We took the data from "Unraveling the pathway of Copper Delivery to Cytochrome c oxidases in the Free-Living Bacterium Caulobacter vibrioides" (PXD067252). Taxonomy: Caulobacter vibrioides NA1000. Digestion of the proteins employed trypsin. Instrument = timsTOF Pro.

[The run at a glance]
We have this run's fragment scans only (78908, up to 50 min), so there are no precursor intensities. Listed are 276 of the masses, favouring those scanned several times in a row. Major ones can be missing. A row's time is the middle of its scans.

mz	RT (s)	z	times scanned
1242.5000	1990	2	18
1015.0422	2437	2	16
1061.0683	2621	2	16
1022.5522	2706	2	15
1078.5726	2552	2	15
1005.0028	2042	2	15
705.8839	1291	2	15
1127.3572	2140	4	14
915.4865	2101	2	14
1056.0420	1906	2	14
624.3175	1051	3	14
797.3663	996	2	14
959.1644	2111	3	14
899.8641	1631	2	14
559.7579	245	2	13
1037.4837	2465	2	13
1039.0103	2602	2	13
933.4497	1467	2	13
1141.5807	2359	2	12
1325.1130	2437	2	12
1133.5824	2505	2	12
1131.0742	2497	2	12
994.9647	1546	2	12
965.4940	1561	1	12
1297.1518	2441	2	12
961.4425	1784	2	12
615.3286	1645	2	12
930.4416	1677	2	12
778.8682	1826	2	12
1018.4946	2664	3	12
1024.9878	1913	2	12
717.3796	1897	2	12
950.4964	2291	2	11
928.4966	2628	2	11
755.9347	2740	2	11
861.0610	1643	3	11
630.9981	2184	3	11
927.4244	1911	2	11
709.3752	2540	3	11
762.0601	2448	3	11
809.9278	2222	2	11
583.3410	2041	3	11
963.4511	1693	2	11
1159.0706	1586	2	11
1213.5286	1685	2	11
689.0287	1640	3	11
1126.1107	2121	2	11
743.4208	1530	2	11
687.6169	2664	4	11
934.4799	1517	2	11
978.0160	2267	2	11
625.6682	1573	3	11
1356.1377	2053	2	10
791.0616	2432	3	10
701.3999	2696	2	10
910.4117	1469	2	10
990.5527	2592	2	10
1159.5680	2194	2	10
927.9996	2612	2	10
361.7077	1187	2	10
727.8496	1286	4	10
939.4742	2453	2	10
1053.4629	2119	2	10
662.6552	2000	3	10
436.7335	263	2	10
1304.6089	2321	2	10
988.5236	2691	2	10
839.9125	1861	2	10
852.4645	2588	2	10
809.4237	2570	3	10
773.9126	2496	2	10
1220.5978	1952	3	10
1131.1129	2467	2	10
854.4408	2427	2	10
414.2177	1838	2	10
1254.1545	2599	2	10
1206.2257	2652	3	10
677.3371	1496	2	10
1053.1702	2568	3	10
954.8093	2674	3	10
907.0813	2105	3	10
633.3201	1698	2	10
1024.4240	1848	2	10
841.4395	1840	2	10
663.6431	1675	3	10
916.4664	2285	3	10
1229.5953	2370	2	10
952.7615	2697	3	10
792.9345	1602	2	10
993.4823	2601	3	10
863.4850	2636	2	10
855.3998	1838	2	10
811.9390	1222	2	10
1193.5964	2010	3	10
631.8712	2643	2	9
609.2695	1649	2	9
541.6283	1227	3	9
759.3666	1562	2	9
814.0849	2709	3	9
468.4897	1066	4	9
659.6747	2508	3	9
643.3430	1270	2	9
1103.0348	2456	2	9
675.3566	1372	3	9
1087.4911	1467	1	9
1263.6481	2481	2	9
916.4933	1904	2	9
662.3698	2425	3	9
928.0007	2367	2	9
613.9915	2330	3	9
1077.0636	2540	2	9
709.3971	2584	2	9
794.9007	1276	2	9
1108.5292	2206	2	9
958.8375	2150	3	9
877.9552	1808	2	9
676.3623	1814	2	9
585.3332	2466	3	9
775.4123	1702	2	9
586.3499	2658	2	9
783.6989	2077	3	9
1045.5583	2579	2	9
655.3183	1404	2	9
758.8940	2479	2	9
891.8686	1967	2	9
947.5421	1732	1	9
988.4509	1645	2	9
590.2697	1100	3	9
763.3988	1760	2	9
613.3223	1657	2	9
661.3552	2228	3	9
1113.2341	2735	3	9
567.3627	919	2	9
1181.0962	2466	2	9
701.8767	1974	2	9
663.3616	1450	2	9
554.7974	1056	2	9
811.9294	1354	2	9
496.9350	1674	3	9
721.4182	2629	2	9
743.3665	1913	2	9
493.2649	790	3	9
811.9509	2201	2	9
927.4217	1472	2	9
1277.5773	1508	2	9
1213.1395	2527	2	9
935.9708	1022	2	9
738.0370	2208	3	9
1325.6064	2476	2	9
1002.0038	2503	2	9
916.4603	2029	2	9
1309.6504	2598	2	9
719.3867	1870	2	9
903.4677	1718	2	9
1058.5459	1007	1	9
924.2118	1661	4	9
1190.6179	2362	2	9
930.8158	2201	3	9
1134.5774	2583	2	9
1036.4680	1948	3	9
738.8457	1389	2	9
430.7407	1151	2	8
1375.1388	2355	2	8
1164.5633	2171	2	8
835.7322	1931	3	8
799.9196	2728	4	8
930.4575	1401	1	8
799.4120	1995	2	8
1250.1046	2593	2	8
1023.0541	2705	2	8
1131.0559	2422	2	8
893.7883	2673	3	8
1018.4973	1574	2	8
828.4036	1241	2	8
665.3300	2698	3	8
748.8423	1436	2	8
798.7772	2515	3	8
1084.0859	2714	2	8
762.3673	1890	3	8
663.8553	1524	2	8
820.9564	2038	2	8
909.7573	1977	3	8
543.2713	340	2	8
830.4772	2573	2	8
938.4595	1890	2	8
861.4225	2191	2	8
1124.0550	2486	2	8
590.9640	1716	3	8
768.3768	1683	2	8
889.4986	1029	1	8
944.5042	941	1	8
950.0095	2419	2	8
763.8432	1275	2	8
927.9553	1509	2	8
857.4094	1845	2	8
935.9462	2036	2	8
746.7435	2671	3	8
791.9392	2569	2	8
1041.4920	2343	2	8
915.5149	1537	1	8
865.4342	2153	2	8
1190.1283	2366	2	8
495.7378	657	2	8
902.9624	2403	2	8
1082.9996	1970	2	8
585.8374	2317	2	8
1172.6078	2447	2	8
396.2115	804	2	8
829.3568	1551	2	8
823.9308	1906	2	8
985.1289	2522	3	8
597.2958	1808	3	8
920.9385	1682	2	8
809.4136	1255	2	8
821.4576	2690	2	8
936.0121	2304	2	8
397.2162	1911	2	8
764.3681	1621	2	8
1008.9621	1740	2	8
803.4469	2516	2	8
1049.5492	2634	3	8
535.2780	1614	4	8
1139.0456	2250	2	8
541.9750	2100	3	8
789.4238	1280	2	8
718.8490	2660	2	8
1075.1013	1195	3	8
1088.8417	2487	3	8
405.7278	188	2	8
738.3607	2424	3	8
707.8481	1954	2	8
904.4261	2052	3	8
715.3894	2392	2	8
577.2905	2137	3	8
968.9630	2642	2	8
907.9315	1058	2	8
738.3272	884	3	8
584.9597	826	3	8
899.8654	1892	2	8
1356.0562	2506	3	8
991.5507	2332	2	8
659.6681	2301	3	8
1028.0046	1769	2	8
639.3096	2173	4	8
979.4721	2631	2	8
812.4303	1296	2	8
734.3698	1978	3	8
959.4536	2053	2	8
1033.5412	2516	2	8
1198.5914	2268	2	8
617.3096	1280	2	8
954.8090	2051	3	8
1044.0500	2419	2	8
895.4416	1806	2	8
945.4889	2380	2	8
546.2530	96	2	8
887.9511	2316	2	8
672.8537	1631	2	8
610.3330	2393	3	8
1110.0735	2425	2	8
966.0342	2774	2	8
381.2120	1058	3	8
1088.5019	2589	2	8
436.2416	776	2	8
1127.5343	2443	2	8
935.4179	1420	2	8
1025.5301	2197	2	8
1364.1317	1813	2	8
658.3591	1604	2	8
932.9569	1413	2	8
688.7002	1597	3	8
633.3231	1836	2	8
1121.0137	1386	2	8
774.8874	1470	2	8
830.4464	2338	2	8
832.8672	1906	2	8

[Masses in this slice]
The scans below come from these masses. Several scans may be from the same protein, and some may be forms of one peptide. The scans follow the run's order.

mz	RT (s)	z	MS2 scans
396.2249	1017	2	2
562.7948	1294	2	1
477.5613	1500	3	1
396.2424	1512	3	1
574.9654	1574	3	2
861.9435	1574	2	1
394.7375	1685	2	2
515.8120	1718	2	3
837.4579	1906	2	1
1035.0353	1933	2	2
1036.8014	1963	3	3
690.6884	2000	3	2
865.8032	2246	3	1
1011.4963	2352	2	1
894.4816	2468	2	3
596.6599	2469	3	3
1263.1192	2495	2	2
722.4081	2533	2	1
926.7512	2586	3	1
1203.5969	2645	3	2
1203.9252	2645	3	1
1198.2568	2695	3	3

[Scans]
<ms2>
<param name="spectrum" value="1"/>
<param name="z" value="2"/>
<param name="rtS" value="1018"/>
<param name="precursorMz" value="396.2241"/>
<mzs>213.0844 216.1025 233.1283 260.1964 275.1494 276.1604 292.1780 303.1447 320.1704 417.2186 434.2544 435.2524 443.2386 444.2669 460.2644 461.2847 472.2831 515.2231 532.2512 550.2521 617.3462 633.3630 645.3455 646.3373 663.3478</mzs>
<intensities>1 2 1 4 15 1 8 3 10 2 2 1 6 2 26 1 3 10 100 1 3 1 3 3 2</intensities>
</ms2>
Suggested sequence: none found

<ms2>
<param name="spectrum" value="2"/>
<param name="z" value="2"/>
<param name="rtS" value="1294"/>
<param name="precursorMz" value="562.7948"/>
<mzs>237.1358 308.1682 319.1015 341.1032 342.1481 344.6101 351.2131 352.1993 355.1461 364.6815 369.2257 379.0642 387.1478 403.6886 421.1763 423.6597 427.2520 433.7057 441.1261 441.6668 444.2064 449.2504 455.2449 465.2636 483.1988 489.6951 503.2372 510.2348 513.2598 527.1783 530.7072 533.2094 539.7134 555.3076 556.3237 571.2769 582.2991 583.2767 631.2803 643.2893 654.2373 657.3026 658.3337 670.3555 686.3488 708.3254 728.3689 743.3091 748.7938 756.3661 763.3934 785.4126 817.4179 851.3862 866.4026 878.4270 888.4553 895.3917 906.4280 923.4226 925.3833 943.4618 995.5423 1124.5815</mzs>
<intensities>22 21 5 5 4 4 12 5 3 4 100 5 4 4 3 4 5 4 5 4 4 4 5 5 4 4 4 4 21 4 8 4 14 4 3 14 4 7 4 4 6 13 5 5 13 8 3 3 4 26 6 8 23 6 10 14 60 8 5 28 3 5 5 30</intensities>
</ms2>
Suggested sequence: VHAFVSDPPR
Est. probability: 0.99
Identified fragments: 369.2257 y3; 571.2769 y5; 670.3555 y6; 817.4179 y7; 888.4553 y8; 513.2598 y9++; 237.1358 b2; 308.1682 b3; 455.2449 b4; 756.3661 b7; 351.2131 y3-H2O; 352.1993 y3-NH3; 728.3689 a7; 1124.5815 precursor

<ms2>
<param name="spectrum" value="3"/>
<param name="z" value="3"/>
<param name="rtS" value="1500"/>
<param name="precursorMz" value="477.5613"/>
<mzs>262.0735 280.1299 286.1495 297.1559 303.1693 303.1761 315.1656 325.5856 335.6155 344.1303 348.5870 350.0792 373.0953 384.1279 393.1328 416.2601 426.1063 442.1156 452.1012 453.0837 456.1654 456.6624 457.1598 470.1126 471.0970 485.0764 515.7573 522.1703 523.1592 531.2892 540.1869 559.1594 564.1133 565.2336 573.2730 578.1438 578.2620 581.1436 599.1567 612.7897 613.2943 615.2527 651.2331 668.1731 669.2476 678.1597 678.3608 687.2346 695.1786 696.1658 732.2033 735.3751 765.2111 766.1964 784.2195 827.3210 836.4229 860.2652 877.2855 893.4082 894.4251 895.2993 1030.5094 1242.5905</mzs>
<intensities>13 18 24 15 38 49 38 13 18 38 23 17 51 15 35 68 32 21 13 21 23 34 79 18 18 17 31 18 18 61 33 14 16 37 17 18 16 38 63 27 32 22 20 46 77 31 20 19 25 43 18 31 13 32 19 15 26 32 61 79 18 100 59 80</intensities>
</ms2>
Suggested sequence: TSPDHGTGFDIAGR
Est. probability: 0.99
Identified fragments: 303.1761 y3; 416.2601 y4; 531.2892 y5; 678.3608 y6; 735.3751 y7; 836.4229 y8; 1030.5094 y10; 515.7573 y10++; 573.2730 y11++; 1242.5905 y12; 286.1495 y3-NH3; 612.7897 y12-H2O++; 613.2943 y12-NH3++; 565.2336 PDHGTG internal

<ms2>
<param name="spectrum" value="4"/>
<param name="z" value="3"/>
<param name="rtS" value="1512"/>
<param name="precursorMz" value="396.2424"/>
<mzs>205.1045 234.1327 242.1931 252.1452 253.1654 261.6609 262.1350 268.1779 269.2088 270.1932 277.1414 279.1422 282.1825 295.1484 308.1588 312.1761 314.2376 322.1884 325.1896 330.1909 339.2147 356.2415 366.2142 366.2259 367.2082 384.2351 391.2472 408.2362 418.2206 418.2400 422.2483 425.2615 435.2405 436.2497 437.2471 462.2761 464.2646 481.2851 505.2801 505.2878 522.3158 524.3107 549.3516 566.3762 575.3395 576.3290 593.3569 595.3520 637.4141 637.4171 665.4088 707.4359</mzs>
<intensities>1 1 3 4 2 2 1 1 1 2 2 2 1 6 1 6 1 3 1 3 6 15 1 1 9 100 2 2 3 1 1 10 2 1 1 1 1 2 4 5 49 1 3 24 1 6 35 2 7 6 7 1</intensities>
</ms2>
Suggested sequence: RINPLAPIHR
Est. probability: 0.99
Identified fragments: 312.1761 y2; 425.2615 y3; 522.3158 y4; 261.6609 y4++; 593.3569 y5; 270.1932 b2; 384.2351 b3; 481.2851 b4; 665.4088 b6; 295.1484 y2-NH3; 408.2362 y3-NH3; 505.2878 y4-NH3; 576.3290 y5-NH3; 253.1654 b2-NH3; 366.2259 b3-H2O; 367.2082 b3-NH3; 464.2646 b4-NH3; 242.1931 a2; 356.2415 a3; 637.4141 a6; 282.1825 PLA internal; 325.1896 INP internal

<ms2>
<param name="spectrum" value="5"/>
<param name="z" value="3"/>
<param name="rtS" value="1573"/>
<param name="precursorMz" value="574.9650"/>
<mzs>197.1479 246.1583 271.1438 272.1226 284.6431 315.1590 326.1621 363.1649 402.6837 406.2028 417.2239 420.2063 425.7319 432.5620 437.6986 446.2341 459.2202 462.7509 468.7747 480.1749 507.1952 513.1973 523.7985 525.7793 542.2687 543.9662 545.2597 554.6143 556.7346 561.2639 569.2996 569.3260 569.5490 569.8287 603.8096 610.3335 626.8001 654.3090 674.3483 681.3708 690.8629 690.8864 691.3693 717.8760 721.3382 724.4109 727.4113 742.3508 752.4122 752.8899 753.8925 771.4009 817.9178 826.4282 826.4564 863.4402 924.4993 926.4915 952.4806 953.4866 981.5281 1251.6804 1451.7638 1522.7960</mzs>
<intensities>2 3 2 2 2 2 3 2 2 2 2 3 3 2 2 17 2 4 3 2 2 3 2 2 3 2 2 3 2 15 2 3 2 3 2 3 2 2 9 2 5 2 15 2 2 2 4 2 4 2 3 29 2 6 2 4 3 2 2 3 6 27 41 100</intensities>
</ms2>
Suggested sequence: AEAAENRPLPIDAEAR
Est. probability: 0.99
Identified fragments: 246.1583 y2; 446.2341 y4; 561.2639 y5; 674.3483 y6; 771.4009 y7; 981.5281 y9; 569.3260 y10++; 1251.6804 y11; 690.8629 y12++; 1451.7638 y13; 1522.7960 y14; 826.4282 y15++; 272.1226 b3; 742.3508 b7; 420.2063 b8++; 952.4806 b9; 717.8760 y13-NH3++; 752.8899 y14-H2O++; 817.9178 y15-NH3++; 363.1649 b7-NH3++; 569.2996 precursor-NH3+++; 569.8287 y10++ 13C

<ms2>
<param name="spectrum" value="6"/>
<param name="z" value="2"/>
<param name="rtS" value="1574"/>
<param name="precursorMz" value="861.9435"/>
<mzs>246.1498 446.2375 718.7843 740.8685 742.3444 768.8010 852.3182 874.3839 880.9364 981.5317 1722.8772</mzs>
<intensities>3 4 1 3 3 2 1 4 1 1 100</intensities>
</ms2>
The same neutral mass as scan 5, at another charge and at about the same time. Shared peaks include that scan's b7, y4 and y9.
Suggested sequence: AEAAENRPLPIDAEAR
Est. probability: 0.60
Identified fragments: 446.2375 y4; 981.5317 y9; 742.3444 b7; 1722.8772 precursor

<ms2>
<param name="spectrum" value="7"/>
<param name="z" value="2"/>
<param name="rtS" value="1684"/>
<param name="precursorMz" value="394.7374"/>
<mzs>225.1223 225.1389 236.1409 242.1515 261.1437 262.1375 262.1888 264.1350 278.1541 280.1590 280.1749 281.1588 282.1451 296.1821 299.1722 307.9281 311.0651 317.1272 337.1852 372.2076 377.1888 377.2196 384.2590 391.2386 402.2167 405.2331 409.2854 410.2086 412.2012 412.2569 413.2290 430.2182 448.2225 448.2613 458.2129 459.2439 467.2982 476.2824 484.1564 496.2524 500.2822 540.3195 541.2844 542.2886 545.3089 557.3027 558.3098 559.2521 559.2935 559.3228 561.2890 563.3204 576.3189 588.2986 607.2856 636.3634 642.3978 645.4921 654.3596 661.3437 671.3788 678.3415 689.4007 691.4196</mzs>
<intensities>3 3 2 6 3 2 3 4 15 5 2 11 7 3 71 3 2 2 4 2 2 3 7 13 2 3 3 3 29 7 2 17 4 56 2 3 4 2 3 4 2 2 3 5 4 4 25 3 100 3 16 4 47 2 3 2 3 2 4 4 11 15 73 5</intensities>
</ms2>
Suggested sequence: VLQGLMK
Est. probability: 0.99
Identified fragments: 278.1541 y2; 391.2386 y3; 448.2613 y4; 576.3189 y5; 689.4007 y6; 559.2935 y5-NH3; 242.1515 LQ internal; 299.1722 LQG internal; 412.2569 LQGL internal

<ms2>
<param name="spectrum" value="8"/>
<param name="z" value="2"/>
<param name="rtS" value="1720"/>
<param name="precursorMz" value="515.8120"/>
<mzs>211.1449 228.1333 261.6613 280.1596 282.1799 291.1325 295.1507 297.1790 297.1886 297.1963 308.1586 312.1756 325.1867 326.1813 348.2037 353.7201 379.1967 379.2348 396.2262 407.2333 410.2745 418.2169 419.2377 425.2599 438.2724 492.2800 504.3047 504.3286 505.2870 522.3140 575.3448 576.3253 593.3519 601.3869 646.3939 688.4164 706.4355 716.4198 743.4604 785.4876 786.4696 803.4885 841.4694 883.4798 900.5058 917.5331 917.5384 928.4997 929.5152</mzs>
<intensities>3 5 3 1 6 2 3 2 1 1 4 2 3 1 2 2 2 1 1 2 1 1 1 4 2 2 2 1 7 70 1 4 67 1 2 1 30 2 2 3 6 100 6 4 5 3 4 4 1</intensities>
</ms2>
Relative to scan 4, this peptide measures about 156.10 Da lighter. Recurring here: that scan's y2, y3, y4, y4++ and y5. Shifted by that mass: that scan's b3 to 228.1333 (b2 here), b4 to 325.1867 (b3 here).
Suggested sequence: INPLAPIHR
Est. probability: 0.99
Identified fragments: 312.1756 y2; 425.2599 y3; 522.3140 y4; 261.6613 y4++; 593.3519 y5; 297.1790 y5++; 706.4355 y6; 353.7201 y6++; 803.4885 y7; 917.5331 y8; 228.1333 b2; 325.1867 b3; 438.2724 b4; 295.1507 y2-NH3; 504.3047 y4-H2O; 505.2870 y4-NH3; 576.3253 y5-NH3; 786.4696 y7-NH3; 900.5058 y8-NH3; 308.1586 b3-NH3; 492.2800 b5-NH3; 297.1886 a3; 410.2745 a4; 211.1449 PL internal; 282.1799 PLA internal; 348.2037 PIH internal; 379.2348 PLAP internal; 396.2262 NPLA internal; 419.2377 APIH internal

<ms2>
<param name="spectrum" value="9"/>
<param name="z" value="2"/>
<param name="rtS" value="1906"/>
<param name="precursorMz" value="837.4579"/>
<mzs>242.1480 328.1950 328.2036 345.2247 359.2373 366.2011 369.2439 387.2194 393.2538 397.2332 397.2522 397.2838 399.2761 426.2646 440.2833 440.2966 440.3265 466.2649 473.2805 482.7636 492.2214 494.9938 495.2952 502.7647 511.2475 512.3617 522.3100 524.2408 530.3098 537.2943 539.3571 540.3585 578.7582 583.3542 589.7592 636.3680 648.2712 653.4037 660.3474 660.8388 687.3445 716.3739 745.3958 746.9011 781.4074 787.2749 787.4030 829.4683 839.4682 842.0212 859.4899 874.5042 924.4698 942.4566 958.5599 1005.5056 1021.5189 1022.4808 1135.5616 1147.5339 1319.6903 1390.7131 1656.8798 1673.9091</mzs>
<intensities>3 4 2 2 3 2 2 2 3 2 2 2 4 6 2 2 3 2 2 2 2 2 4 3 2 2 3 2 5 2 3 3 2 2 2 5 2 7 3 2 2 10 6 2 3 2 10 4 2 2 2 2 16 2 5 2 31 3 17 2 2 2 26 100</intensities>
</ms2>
Suggested sequence: LAVAALNPHAGEGGALGR
Est. probability: 0.99
Identified fragments: 345.2247 y3; 473.2805 y5; 530.3098 y6; 716.3739 y8; 787.4030 y9; 924.4698 y10; 1021.5189 y11; 1135.5616 y12; 1319.6903 y14; 660.3474 y14++; 1390.7131 y15; 745.3958 y16++; 426.2646 b5; 539.3571 b6; 653.4037 b7; 958.5599 b10; 328.1950 y3-NH3; 687.3445 y15-NH3++; 636.3680 b7-NH3; 1673.9091 precursor; 492.2214 PHAGE internal

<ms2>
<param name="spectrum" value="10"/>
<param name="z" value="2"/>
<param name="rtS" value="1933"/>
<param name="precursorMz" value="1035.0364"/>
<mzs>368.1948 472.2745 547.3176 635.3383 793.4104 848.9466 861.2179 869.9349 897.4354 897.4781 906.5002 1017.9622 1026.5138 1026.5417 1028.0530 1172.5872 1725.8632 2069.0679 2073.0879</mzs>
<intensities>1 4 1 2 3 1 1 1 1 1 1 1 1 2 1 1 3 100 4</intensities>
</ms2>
Suggested sequence: GSVVAANGQLHEISAYPVEK
Est. probability: 0.90
Identified fragments: 472.2745 y4; 635.3383 y5; 793.4104 y7; 906.5002 y8; 1172.5872 y10; 897.4781 b10; 1026.5138 precursor-NH3++; 2069.0679 precursor

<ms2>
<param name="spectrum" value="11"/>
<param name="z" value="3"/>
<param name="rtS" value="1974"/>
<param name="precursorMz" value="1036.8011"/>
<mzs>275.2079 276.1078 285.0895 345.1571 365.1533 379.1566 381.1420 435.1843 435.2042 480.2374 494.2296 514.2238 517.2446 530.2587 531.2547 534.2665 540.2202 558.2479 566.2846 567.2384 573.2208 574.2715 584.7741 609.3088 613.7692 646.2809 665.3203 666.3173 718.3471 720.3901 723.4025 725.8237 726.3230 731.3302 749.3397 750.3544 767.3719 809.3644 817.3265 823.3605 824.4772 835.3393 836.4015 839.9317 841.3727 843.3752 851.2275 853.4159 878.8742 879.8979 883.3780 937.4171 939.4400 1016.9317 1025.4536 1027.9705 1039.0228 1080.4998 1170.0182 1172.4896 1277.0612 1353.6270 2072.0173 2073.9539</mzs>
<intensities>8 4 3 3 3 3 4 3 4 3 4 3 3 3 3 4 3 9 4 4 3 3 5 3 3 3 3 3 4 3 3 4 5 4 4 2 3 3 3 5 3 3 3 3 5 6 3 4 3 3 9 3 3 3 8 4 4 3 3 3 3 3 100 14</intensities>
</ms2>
Suggested sequence: GSTGPASPDAPAASANPYAGAAAEGDSTGGAFDAK as its M+1 isotope
Est. probability: 0.35
Could also be: GSTGPASPDAPAASAN[+0.9840]PYAGAAAEGDSTGGAFDAK (prob. 0.15)
A deamidated peptide is hard to tell from a heavier isotope of the unmodified one.
Identified fragments (best match): 480.2374 y4; 665.3203 y7; 853.4159 y9; 1025.4536 y11; 558.2479 b7; 841.3727 b10; 1080.4998 b13; 749.3397 y8-NH3; 823.3605 b10-H2O; 530.2587 a7

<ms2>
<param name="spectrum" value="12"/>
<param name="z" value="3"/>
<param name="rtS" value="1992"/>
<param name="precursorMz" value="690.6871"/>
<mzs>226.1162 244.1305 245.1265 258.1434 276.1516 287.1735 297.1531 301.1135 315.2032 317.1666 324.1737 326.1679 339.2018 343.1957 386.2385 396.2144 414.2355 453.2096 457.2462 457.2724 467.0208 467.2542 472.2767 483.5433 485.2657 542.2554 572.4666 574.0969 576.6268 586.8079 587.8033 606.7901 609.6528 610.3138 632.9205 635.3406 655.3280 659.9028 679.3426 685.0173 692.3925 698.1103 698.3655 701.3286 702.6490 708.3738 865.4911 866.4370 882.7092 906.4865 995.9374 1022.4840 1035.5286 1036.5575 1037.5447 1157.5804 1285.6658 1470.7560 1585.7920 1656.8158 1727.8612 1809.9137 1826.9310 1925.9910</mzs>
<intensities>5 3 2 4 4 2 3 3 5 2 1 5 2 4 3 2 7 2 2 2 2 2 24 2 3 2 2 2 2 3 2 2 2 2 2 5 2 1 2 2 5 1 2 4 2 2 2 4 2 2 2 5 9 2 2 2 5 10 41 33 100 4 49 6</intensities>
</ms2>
Relative to scan 10, this peptide measures about 0.98 Da heavier. Shared peaks include that scan's y4, y5 and y8.
Suggested sequence: GSVVAAN[+0.9840]GQLHEISAYPVEK
Est. probability: 0.98
Identified fragments: 276.1516 y2; 472.2767 y4; 635.3406 y5; 906.4865 y8; 586.8079 y10++; 1285.6658 y11; 1470.7560 y13; 1585.7920 y14; 1656.8158 y15; 1727.8612 y16; 1826.9310 y17; 1925.9910 y18; 244.1305 b3; 343.1957 b4; 414.2355 b5; 485.2657 b6; 1035.5286 b11; 258.1434 y2-H2O; 698.3655 y12-H2O++; 1809.9137 y17-NH3; 226.1162 b3-H2O; 467.2542 b6-H2O; 315.2032 a4; 386.2385 a5; 685.0173 precursor-NH3+++; 301.1135 N[+0.9840]GQ internal

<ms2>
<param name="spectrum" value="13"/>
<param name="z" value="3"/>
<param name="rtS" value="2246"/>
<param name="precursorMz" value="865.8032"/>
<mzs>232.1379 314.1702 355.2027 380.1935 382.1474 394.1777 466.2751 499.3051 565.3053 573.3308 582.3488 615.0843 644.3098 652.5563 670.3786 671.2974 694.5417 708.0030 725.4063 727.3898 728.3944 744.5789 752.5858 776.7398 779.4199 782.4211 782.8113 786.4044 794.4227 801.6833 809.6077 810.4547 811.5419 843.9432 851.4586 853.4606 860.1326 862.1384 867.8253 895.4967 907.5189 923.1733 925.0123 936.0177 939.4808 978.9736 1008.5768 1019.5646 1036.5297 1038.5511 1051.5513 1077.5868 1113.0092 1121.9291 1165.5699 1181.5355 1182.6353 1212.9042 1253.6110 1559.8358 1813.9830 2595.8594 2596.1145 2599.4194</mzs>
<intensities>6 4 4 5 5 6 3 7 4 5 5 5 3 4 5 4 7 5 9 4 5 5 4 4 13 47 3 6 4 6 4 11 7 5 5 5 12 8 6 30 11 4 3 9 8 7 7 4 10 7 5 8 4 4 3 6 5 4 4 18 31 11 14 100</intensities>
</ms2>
Suggested sequence: LRPQSLDEVVGQQHLLGPEGPIGR
Est. probability: 0.90
Identified fragments: 232.1379 y2; 499.3051 y5; 725.4063 y7; 782.4211 y8; 895.4967 y9; 1008.5768 y10; 573.3308 y11++; 779.4199 y15++; 810.4547 b7; 939.4808 b8; 1038.5511 b9; 794.4227 b14++; 1813.9830 b16; 936.0177 b17++; 1077.5868 b20++; 1182.6353 b22++; 565.3053 b5-NH3; 860.1326 precursor-NH3+++

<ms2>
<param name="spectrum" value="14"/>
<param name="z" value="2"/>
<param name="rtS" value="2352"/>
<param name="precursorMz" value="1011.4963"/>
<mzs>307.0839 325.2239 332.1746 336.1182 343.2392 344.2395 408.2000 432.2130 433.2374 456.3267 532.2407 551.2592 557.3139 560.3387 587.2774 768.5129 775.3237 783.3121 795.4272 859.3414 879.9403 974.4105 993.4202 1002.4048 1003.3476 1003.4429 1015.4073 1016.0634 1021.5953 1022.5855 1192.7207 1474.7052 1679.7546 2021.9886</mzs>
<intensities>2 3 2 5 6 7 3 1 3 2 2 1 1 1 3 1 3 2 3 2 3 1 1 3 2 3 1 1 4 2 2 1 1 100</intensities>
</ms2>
Suggested sequence: YDGVLC[+57.0215]MYHDQALIPVK
Est. probability: 0.90
Identified fragments: 343.2392 y3; 456.3267 y4; 768.5129 y7; 1474.7052 y12; 336.1182 b3; 1002.4048 b8; 1679.7546 b14; 325.2239 y3-H2O; 775.3237 b13-NH3++; 974.4105 a8; 2021.9886 precursor

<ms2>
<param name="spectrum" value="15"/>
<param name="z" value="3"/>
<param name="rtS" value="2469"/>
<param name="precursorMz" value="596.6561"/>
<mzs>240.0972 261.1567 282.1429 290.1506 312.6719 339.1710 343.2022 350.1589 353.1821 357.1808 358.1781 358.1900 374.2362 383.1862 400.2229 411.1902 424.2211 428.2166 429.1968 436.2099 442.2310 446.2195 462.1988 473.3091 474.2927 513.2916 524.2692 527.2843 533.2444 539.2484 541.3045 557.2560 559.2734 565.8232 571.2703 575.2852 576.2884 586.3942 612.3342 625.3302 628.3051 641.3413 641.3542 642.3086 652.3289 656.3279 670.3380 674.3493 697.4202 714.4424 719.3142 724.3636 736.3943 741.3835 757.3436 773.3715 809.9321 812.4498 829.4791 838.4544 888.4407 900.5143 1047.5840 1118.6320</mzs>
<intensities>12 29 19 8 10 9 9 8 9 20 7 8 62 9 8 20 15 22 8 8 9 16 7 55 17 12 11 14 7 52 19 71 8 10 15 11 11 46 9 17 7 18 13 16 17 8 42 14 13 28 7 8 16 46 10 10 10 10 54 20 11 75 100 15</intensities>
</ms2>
Suggested sequence: EAVEQIAFADQIVLNK
Est. probability: 0.99
Identified fragments: 261.1567 y2; 374.2362 y3; 473.3091 y4; 586.3942 y5; 714.4424 y6; 829.4791 y7; 900.5143 y8; 1047.5840 y9; 1118.6320 y10; 429.1968 b4; 557.2560 b5; 670.3380 b6; 741.3835 b7; 888.4407 b8; 697.4202 y6-NH3; 812.4498 y7-NH3; 736.3943 y13-NH3++; 282.1429 b3-H2O; 411.1902 b4-H2O; 539.2484 b5-H2O; 652.3289 b6-H2O; 724.3636 b7-NH3; 290.1506 AFA internal; 428.2166 AVEQ internal; 442.2310 EQIA internal; 462.1988 FADQ internal

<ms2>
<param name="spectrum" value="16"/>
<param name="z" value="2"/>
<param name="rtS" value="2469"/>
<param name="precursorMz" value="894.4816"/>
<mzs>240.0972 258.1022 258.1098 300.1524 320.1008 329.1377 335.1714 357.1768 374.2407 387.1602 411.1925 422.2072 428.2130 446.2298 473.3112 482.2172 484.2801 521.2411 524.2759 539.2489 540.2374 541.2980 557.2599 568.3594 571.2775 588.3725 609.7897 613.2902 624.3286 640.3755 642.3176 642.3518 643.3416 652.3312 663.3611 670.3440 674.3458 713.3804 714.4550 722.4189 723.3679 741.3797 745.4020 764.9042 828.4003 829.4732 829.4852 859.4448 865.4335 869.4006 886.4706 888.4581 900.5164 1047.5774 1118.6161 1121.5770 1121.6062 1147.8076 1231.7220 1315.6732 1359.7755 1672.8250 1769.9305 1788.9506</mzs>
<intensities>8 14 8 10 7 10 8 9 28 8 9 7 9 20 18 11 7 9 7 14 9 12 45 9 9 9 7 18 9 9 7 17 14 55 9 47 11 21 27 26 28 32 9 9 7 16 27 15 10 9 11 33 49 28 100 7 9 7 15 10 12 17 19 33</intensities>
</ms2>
Same neutral mass as scan 15, in a different charge state and at about the same time. Shared peaks include scan 15's b8, y3, y4, y6, y7, y8, y9 and y10.
Suggested sequence: EAVEQIAFADQIVLNK
Est. probability: 0.99
Identified fragments: 374.2407 y3; 473.3112 y4; 714.4550 y6; 829.4732 y7; 900.5164 y8; 1047.5774 y9; 1118.6161 y10; 1231.7220 y11; 1359.7755 y12; 300.1524 b3; 557.2599 b5; 670.3440 b6; 741.3797 b7; 888.4581 b8; 1315.6732 b12; 411.1925 b4-H2O; 539.2489 b5-H2O; 540.2374 b5-NH3; 652.3312 b6-H2O; 723.3679 b7-H2O; 642.3518 a6; 240.0972 EQ-H2O internal; 258.1098 EQ internal; 357.1768 VEQ internal; 428.2130 AVEQ internal

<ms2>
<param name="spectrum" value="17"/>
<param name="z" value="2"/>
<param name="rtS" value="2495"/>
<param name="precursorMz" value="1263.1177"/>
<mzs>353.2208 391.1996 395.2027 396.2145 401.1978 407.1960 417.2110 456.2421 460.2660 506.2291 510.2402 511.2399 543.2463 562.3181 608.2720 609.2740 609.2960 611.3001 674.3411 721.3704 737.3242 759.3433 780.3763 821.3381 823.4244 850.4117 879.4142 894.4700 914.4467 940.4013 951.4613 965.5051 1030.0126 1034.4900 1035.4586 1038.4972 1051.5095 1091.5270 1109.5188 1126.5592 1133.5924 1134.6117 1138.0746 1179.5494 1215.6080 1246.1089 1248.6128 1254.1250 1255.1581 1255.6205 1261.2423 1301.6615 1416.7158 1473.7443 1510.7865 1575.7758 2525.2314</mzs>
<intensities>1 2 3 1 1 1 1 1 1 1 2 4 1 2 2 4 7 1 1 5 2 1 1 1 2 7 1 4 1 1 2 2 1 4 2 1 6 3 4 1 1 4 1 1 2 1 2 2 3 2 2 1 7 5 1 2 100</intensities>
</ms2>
Suggested sequence: LYEAMLETTGPADPAAATIVDGYR
Est. probability: 0.99
Identified fragments: 395.2027 y3; 510.2402 y4; 609.2960 y5; 823.4244 y7; 894.4700 y8; 965.5051 y9; 1133.5924 y11; 1248.6128 y12; 1416.7158 y14; 1473.7443 y15; 608.2720 b5; 721.3704 b6; 850.4117 b7; 951.4613 b8; 1109.5188 b10; 1301.6615 y13-H2O; 1051.5095 y21-H2O++; 1034.4900 b9-H2O; 1091.5270 b10-H2O; 1254.1250 precursor-H2O++; 2525.2314 precursor

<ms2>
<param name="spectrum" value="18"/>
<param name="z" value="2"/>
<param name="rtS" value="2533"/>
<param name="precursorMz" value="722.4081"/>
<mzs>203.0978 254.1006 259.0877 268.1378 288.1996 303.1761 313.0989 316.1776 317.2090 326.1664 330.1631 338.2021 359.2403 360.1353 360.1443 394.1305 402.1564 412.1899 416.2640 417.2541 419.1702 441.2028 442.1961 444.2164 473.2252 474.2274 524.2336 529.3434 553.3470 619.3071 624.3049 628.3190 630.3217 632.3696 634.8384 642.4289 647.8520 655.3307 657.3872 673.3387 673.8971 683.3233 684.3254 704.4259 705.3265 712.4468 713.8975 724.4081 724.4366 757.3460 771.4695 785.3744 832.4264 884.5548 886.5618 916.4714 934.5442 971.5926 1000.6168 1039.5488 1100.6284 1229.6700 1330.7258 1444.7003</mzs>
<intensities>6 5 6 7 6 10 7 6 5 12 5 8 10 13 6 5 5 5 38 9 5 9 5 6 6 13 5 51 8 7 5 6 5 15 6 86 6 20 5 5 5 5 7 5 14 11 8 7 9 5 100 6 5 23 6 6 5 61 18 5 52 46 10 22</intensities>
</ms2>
Suggested sequence: LTEESLELLLQR
Est. probability: 0.99
Identified fragments: 303.1761 y2; 416.2640 y3; 529.3434 y4; 642.4289 y5; 771.4695 y6; 884.5548 y7; 971.5926 y8; 1100.6284 y9; 1229.6700 y10; 1330.7258 y11; 473.2252 b4; 673.3387 b6; 326.1664 b3-H2O; 655.3307 b6-H2O; 713.8975 precursor-NH3++; 330.1631 ESL internal

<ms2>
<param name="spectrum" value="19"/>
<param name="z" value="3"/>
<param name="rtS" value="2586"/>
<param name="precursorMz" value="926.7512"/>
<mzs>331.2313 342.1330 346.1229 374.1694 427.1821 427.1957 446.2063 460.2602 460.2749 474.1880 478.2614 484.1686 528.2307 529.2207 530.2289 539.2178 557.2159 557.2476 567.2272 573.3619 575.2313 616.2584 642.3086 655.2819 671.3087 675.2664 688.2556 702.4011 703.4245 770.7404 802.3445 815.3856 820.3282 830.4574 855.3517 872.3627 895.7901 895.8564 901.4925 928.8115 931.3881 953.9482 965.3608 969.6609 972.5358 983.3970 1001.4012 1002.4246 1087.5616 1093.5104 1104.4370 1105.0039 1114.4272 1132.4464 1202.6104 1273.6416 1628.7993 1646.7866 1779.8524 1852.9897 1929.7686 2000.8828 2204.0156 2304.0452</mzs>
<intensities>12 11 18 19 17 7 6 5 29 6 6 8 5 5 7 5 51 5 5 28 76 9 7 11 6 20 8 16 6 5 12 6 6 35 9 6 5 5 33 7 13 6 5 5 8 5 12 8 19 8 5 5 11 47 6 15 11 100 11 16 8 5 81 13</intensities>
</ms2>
Suggested sequence: TDEQTPAEEMPFEADDAAQEIEALK
Est. probability: 0.99
Identified fragments: 331.2313 y3; 460.2749 y4; 573.3619 y5; 702.4011 y6; 830.4574 y7; 901.4925 y8; 972.5358 y9; 1087.5616 y10; 1202.6104 y11; 1273.6416 y12; 1646.7866 y15; 953.9482 y17++; 2204.0156 y20; 346.1229 b3; 474.1880 b4; 575.2313 b5; 872.3627 b8; 1001.4012 b9; 1132.4464 b10; 478.2614 y9-NH3++; 1628.7993 y15-H2O; 815.3856 y15-NH3++; 1093.5104 y20-H2O++; 557.2159 b5-H2O; 855.3517 b8-NH3; 983.3970 b9-H2O; 1114.4272 b10-H2O; 374.1694 PFE internal; 427.1821 PAEE internal; 675.2664 PFEADD internal

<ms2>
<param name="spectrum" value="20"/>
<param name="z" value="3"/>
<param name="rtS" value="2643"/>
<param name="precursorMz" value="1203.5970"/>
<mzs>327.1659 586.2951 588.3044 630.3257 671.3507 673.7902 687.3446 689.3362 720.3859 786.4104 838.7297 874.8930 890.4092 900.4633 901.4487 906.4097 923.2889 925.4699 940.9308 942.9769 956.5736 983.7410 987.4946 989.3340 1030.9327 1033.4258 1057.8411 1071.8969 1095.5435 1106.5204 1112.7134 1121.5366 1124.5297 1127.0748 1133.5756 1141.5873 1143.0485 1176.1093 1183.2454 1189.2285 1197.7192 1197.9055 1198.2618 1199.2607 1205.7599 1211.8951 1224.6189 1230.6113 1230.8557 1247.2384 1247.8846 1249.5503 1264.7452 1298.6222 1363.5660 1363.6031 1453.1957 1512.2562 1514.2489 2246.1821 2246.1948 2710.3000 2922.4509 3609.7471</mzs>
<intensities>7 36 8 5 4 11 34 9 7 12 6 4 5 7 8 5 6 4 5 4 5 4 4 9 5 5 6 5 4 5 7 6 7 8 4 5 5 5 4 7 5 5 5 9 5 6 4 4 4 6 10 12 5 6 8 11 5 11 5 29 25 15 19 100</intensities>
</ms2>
Suggested sequence: HDM[+15.9949]NAIGC[+57.0215]VFTTPPLAEGPATAQSLINVTPDAQR
Est. probability: 0.60
Identified fragments: 586.2951 y5; 687.3446 y6; 786.4104 y7; 900.4633 y8; 671.3507 y12++; 2246.1821 y22; 1224.6189 y24++; 1363.5660 b12; 1298.6222 b25++; 2922.4509 b28; 1512.2562 b29++; 925.4699 y18-H2O++; 673.7902 b12-NH3++; 1453.1957 b28-NH3++; 1197.9055 precursor-NH3+++; 327.1659 GPAT internal

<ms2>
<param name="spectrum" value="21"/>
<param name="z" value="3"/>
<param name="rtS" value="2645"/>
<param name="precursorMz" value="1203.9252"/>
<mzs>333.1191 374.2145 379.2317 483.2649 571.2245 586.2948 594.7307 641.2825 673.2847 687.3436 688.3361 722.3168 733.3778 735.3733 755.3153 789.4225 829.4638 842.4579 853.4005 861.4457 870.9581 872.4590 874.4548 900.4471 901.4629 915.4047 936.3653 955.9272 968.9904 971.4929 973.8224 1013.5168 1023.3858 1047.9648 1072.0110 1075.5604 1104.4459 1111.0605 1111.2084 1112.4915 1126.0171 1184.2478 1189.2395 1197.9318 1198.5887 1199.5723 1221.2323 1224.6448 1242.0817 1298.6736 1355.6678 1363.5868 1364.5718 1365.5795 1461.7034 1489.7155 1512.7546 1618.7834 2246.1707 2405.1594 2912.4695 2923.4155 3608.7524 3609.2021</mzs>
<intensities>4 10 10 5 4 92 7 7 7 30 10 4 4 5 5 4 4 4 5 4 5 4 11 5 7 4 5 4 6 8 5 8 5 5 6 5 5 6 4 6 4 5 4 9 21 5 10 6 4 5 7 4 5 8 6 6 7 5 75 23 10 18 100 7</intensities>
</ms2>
Suggested sequence: no confident match

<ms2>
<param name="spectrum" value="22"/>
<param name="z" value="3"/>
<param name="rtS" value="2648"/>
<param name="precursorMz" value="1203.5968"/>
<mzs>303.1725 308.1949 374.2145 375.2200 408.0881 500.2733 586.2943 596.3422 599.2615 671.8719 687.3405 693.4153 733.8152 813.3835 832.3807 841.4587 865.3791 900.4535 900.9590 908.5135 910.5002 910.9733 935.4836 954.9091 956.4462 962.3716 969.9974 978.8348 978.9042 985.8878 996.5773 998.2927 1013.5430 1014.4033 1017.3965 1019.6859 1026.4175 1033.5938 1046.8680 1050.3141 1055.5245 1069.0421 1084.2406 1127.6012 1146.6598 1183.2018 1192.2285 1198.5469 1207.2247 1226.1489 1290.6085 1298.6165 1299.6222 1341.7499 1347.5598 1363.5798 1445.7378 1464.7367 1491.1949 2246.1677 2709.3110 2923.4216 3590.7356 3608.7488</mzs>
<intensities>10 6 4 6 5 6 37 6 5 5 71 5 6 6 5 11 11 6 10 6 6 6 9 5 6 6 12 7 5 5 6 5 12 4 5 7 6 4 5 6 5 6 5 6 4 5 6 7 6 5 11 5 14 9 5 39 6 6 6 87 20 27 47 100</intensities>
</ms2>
Suggested sequence: HDM[+15.9949]NAIGC[+57.0215]VFTTPPLAEGPATAQSLINVTPDAQR
Est. probability: 0.90
Identified fragments: 303.1725 y2; 374.2145 y3; 586.2943 y5; 687.3405 y6; 900.4535 y8; 1013.5430 y9; 841.4587 y16++; 969.9974 y19++; 2246.1677 y22; 1014.4033 b9; 1363.5798 b12; 1198.5469 b23++; 1298.6165 b25++; 2709.3110 b26; 3608.7488 precursor; 308.1949 PPL internal

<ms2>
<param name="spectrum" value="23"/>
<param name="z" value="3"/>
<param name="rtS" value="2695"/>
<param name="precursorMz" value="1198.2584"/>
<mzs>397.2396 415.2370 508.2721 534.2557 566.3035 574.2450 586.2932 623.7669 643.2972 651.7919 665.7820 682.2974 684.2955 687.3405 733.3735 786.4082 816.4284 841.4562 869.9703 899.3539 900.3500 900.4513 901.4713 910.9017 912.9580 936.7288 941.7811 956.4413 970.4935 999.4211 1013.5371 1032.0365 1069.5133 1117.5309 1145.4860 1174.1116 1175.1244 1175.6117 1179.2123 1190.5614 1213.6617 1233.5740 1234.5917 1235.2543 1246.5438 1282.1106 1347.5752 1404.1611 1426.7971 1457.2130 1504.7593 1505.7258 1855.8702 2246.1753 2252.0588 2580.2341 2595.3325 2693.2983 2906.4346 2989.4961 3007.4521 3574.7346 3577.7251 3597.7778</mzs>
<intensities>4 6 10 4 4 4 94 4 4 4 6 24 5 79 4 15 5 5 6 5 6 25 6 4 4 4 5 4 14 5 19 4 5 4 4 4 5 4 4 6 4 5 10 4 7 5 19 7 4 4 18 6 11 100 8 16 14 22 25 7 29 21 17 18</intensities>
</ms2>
Against scan 22, the neutral mass is about 16.02 Da lighter. The peaks in common include scan 22's y5, y6, y8, y9, y16++ and y22. Moved by the same mass, divided by the ion's charge: scan 22's b12 to 1347.5752, b23++ to 1190.5614, b26 to 2693.2983.
Suggested sequence: HDMNAIGC[+57.0215]VFTTPPLAEGPATAQSLINVTPDAQR
Est. probability: 0.90
Identified fragments: 586.2932 y5; 687.3405 y6; 786.4082 y7; 900.4513 y8; 1013.5371 y9; 1213.6617 y11; 841.4562 y16++; 869.9703 y17++; 2246.1753 y22; 1174.1116 y23++; 2595.3325 y25; 682.2974 b6; 899.3539 b8; 1145.4860 b10; 1246.5438 b11; 623.7669 b11++; 1347.5752 b12; 956.4413 b18++; 2252.0588 b22; 1190.5614 b23++; 2580.2341 b25; 2693.2983 b26; 1404.1611 b27++; 2906.4346 b28; 3007.4521 b29; 665.7820 b12-NH3++; 1117.5309 b22-H2O++; 1282.1106 b25-NH3++; 2989.4961 b29-H2O

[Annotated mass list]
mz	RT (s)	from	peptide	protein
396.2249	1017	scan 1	unlabelled	-
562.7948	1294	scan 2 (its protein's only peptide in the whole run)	VHAFVSDPPR	Pyocin large subunit family protein (A0A0H3CE66) (rests on one peptide)
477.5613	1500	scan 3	TSPDHGTGFDIAGR	pdxA
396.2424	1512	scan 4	RINPLAPIHR	Low-affinity zinc transport protein (A0A0H3C3B1)
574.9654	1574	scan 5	AEAAENRPLPIDAEAR	Replication-associated recombination protein A (A0A0H3C719)
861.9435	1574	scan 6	AEAAENRPLPIDAEAR (uncertain)	Replication-associated recombination protein A (A0A0H3C719), if the peptide is right
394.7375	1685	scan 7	VLQGLMK	Low-affinity zinc transport protein (A0A0H3C3B1)
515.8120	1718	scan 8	INPLAPIHR	Low-affinity zinc transport protein (A0A0H3C3B1)
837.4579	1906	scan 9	LAVAALNPHAGEGGALGR	pdxA
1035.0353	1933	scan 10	GSVVAANGQLHEISAYPVEK	Fructokinase (A0A0H3CE85)
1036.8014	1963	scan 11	GSTGPASPDAPAASANPYAGAAAEGDSTGGAFDAK as its M+1 isotope (only a guess)	grpE, if the peptide is right
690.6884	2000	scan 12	GSVVAAN[+0.9840]GQLHEISAYPVEK	Fructokinase (A0A0H3CE85)
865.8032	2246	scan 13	LRPQSLDEVVGQQHLLGPEGPIGR	Replication-associated recombination protein A (A0A0H3C719)
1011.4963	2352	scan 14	YDGVLC[+57.0215]MYHDQALIPVK	pdxA
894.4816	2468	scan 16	EAVEQIAFADQIVLNK	Low-affinity zinc transport protein (A0A0H3C3B1)
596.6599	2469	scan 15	EAVEQIAFADQIVLNK	Low-affinity zinc transport protein (A0A0H3C3B1)
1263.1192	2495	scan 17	LYEAMLETTGPADPAAATIVDGYR	Methyltransferase (A0A0H3C9K3)
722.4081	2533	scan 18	LTEESLELLLQR	Replication-associated recombination protein A (A0A0H3C719)
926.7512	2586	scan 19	TDEQTPAEEMPFEADDAAQEIEALK	grpE
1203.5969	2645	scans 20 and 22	HDM[+15.9949]NAIGC[+57.0215]VFTTPPLAEGPATAQSLINVTPDAQR	Fructokinase (A0A0H3CE85)
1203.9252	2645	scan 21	unlabelled	-
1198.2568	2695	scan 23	HDMNAIGC[+57.0215]VFTTPPLAEGPATAQSLINVTPDAQR	Fructokinase (A0A0H3CE85)

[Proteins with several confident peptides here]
- Scans 3, 9 and 14: 3 peptides of 4-hydroxythreonine-4-phosphate dehydrogenase (pdxA, Q9A7N4). These scans cover residues 206-223, 261-277 and 296-309 of its 333 residues.
- Scans 4, 7, 8, 15 and 16: 4 peptides of Low-affinity zinc transport protein (CCNA_00323, A0A0H3C3B1). These scans cover residues 83-89, 147-162 and 180-189 of its 365 residues.
- Scans 5, 13 and 18: 3 peptides of Replication-associated recombination protein A (CCNA_01342, A0A0H3C719). These scans cover residues 22-45 and 167-194 of its 433 residues. Scan 6 may belong here too.
- Scans 10, 12, 22 and 23: 2 peptides of Fructokinase (CCNA_03849, A0A0H3CE85). These scans cover residues 93-126 and 250-269 of its 329 residues. Scan 20 may belong here too.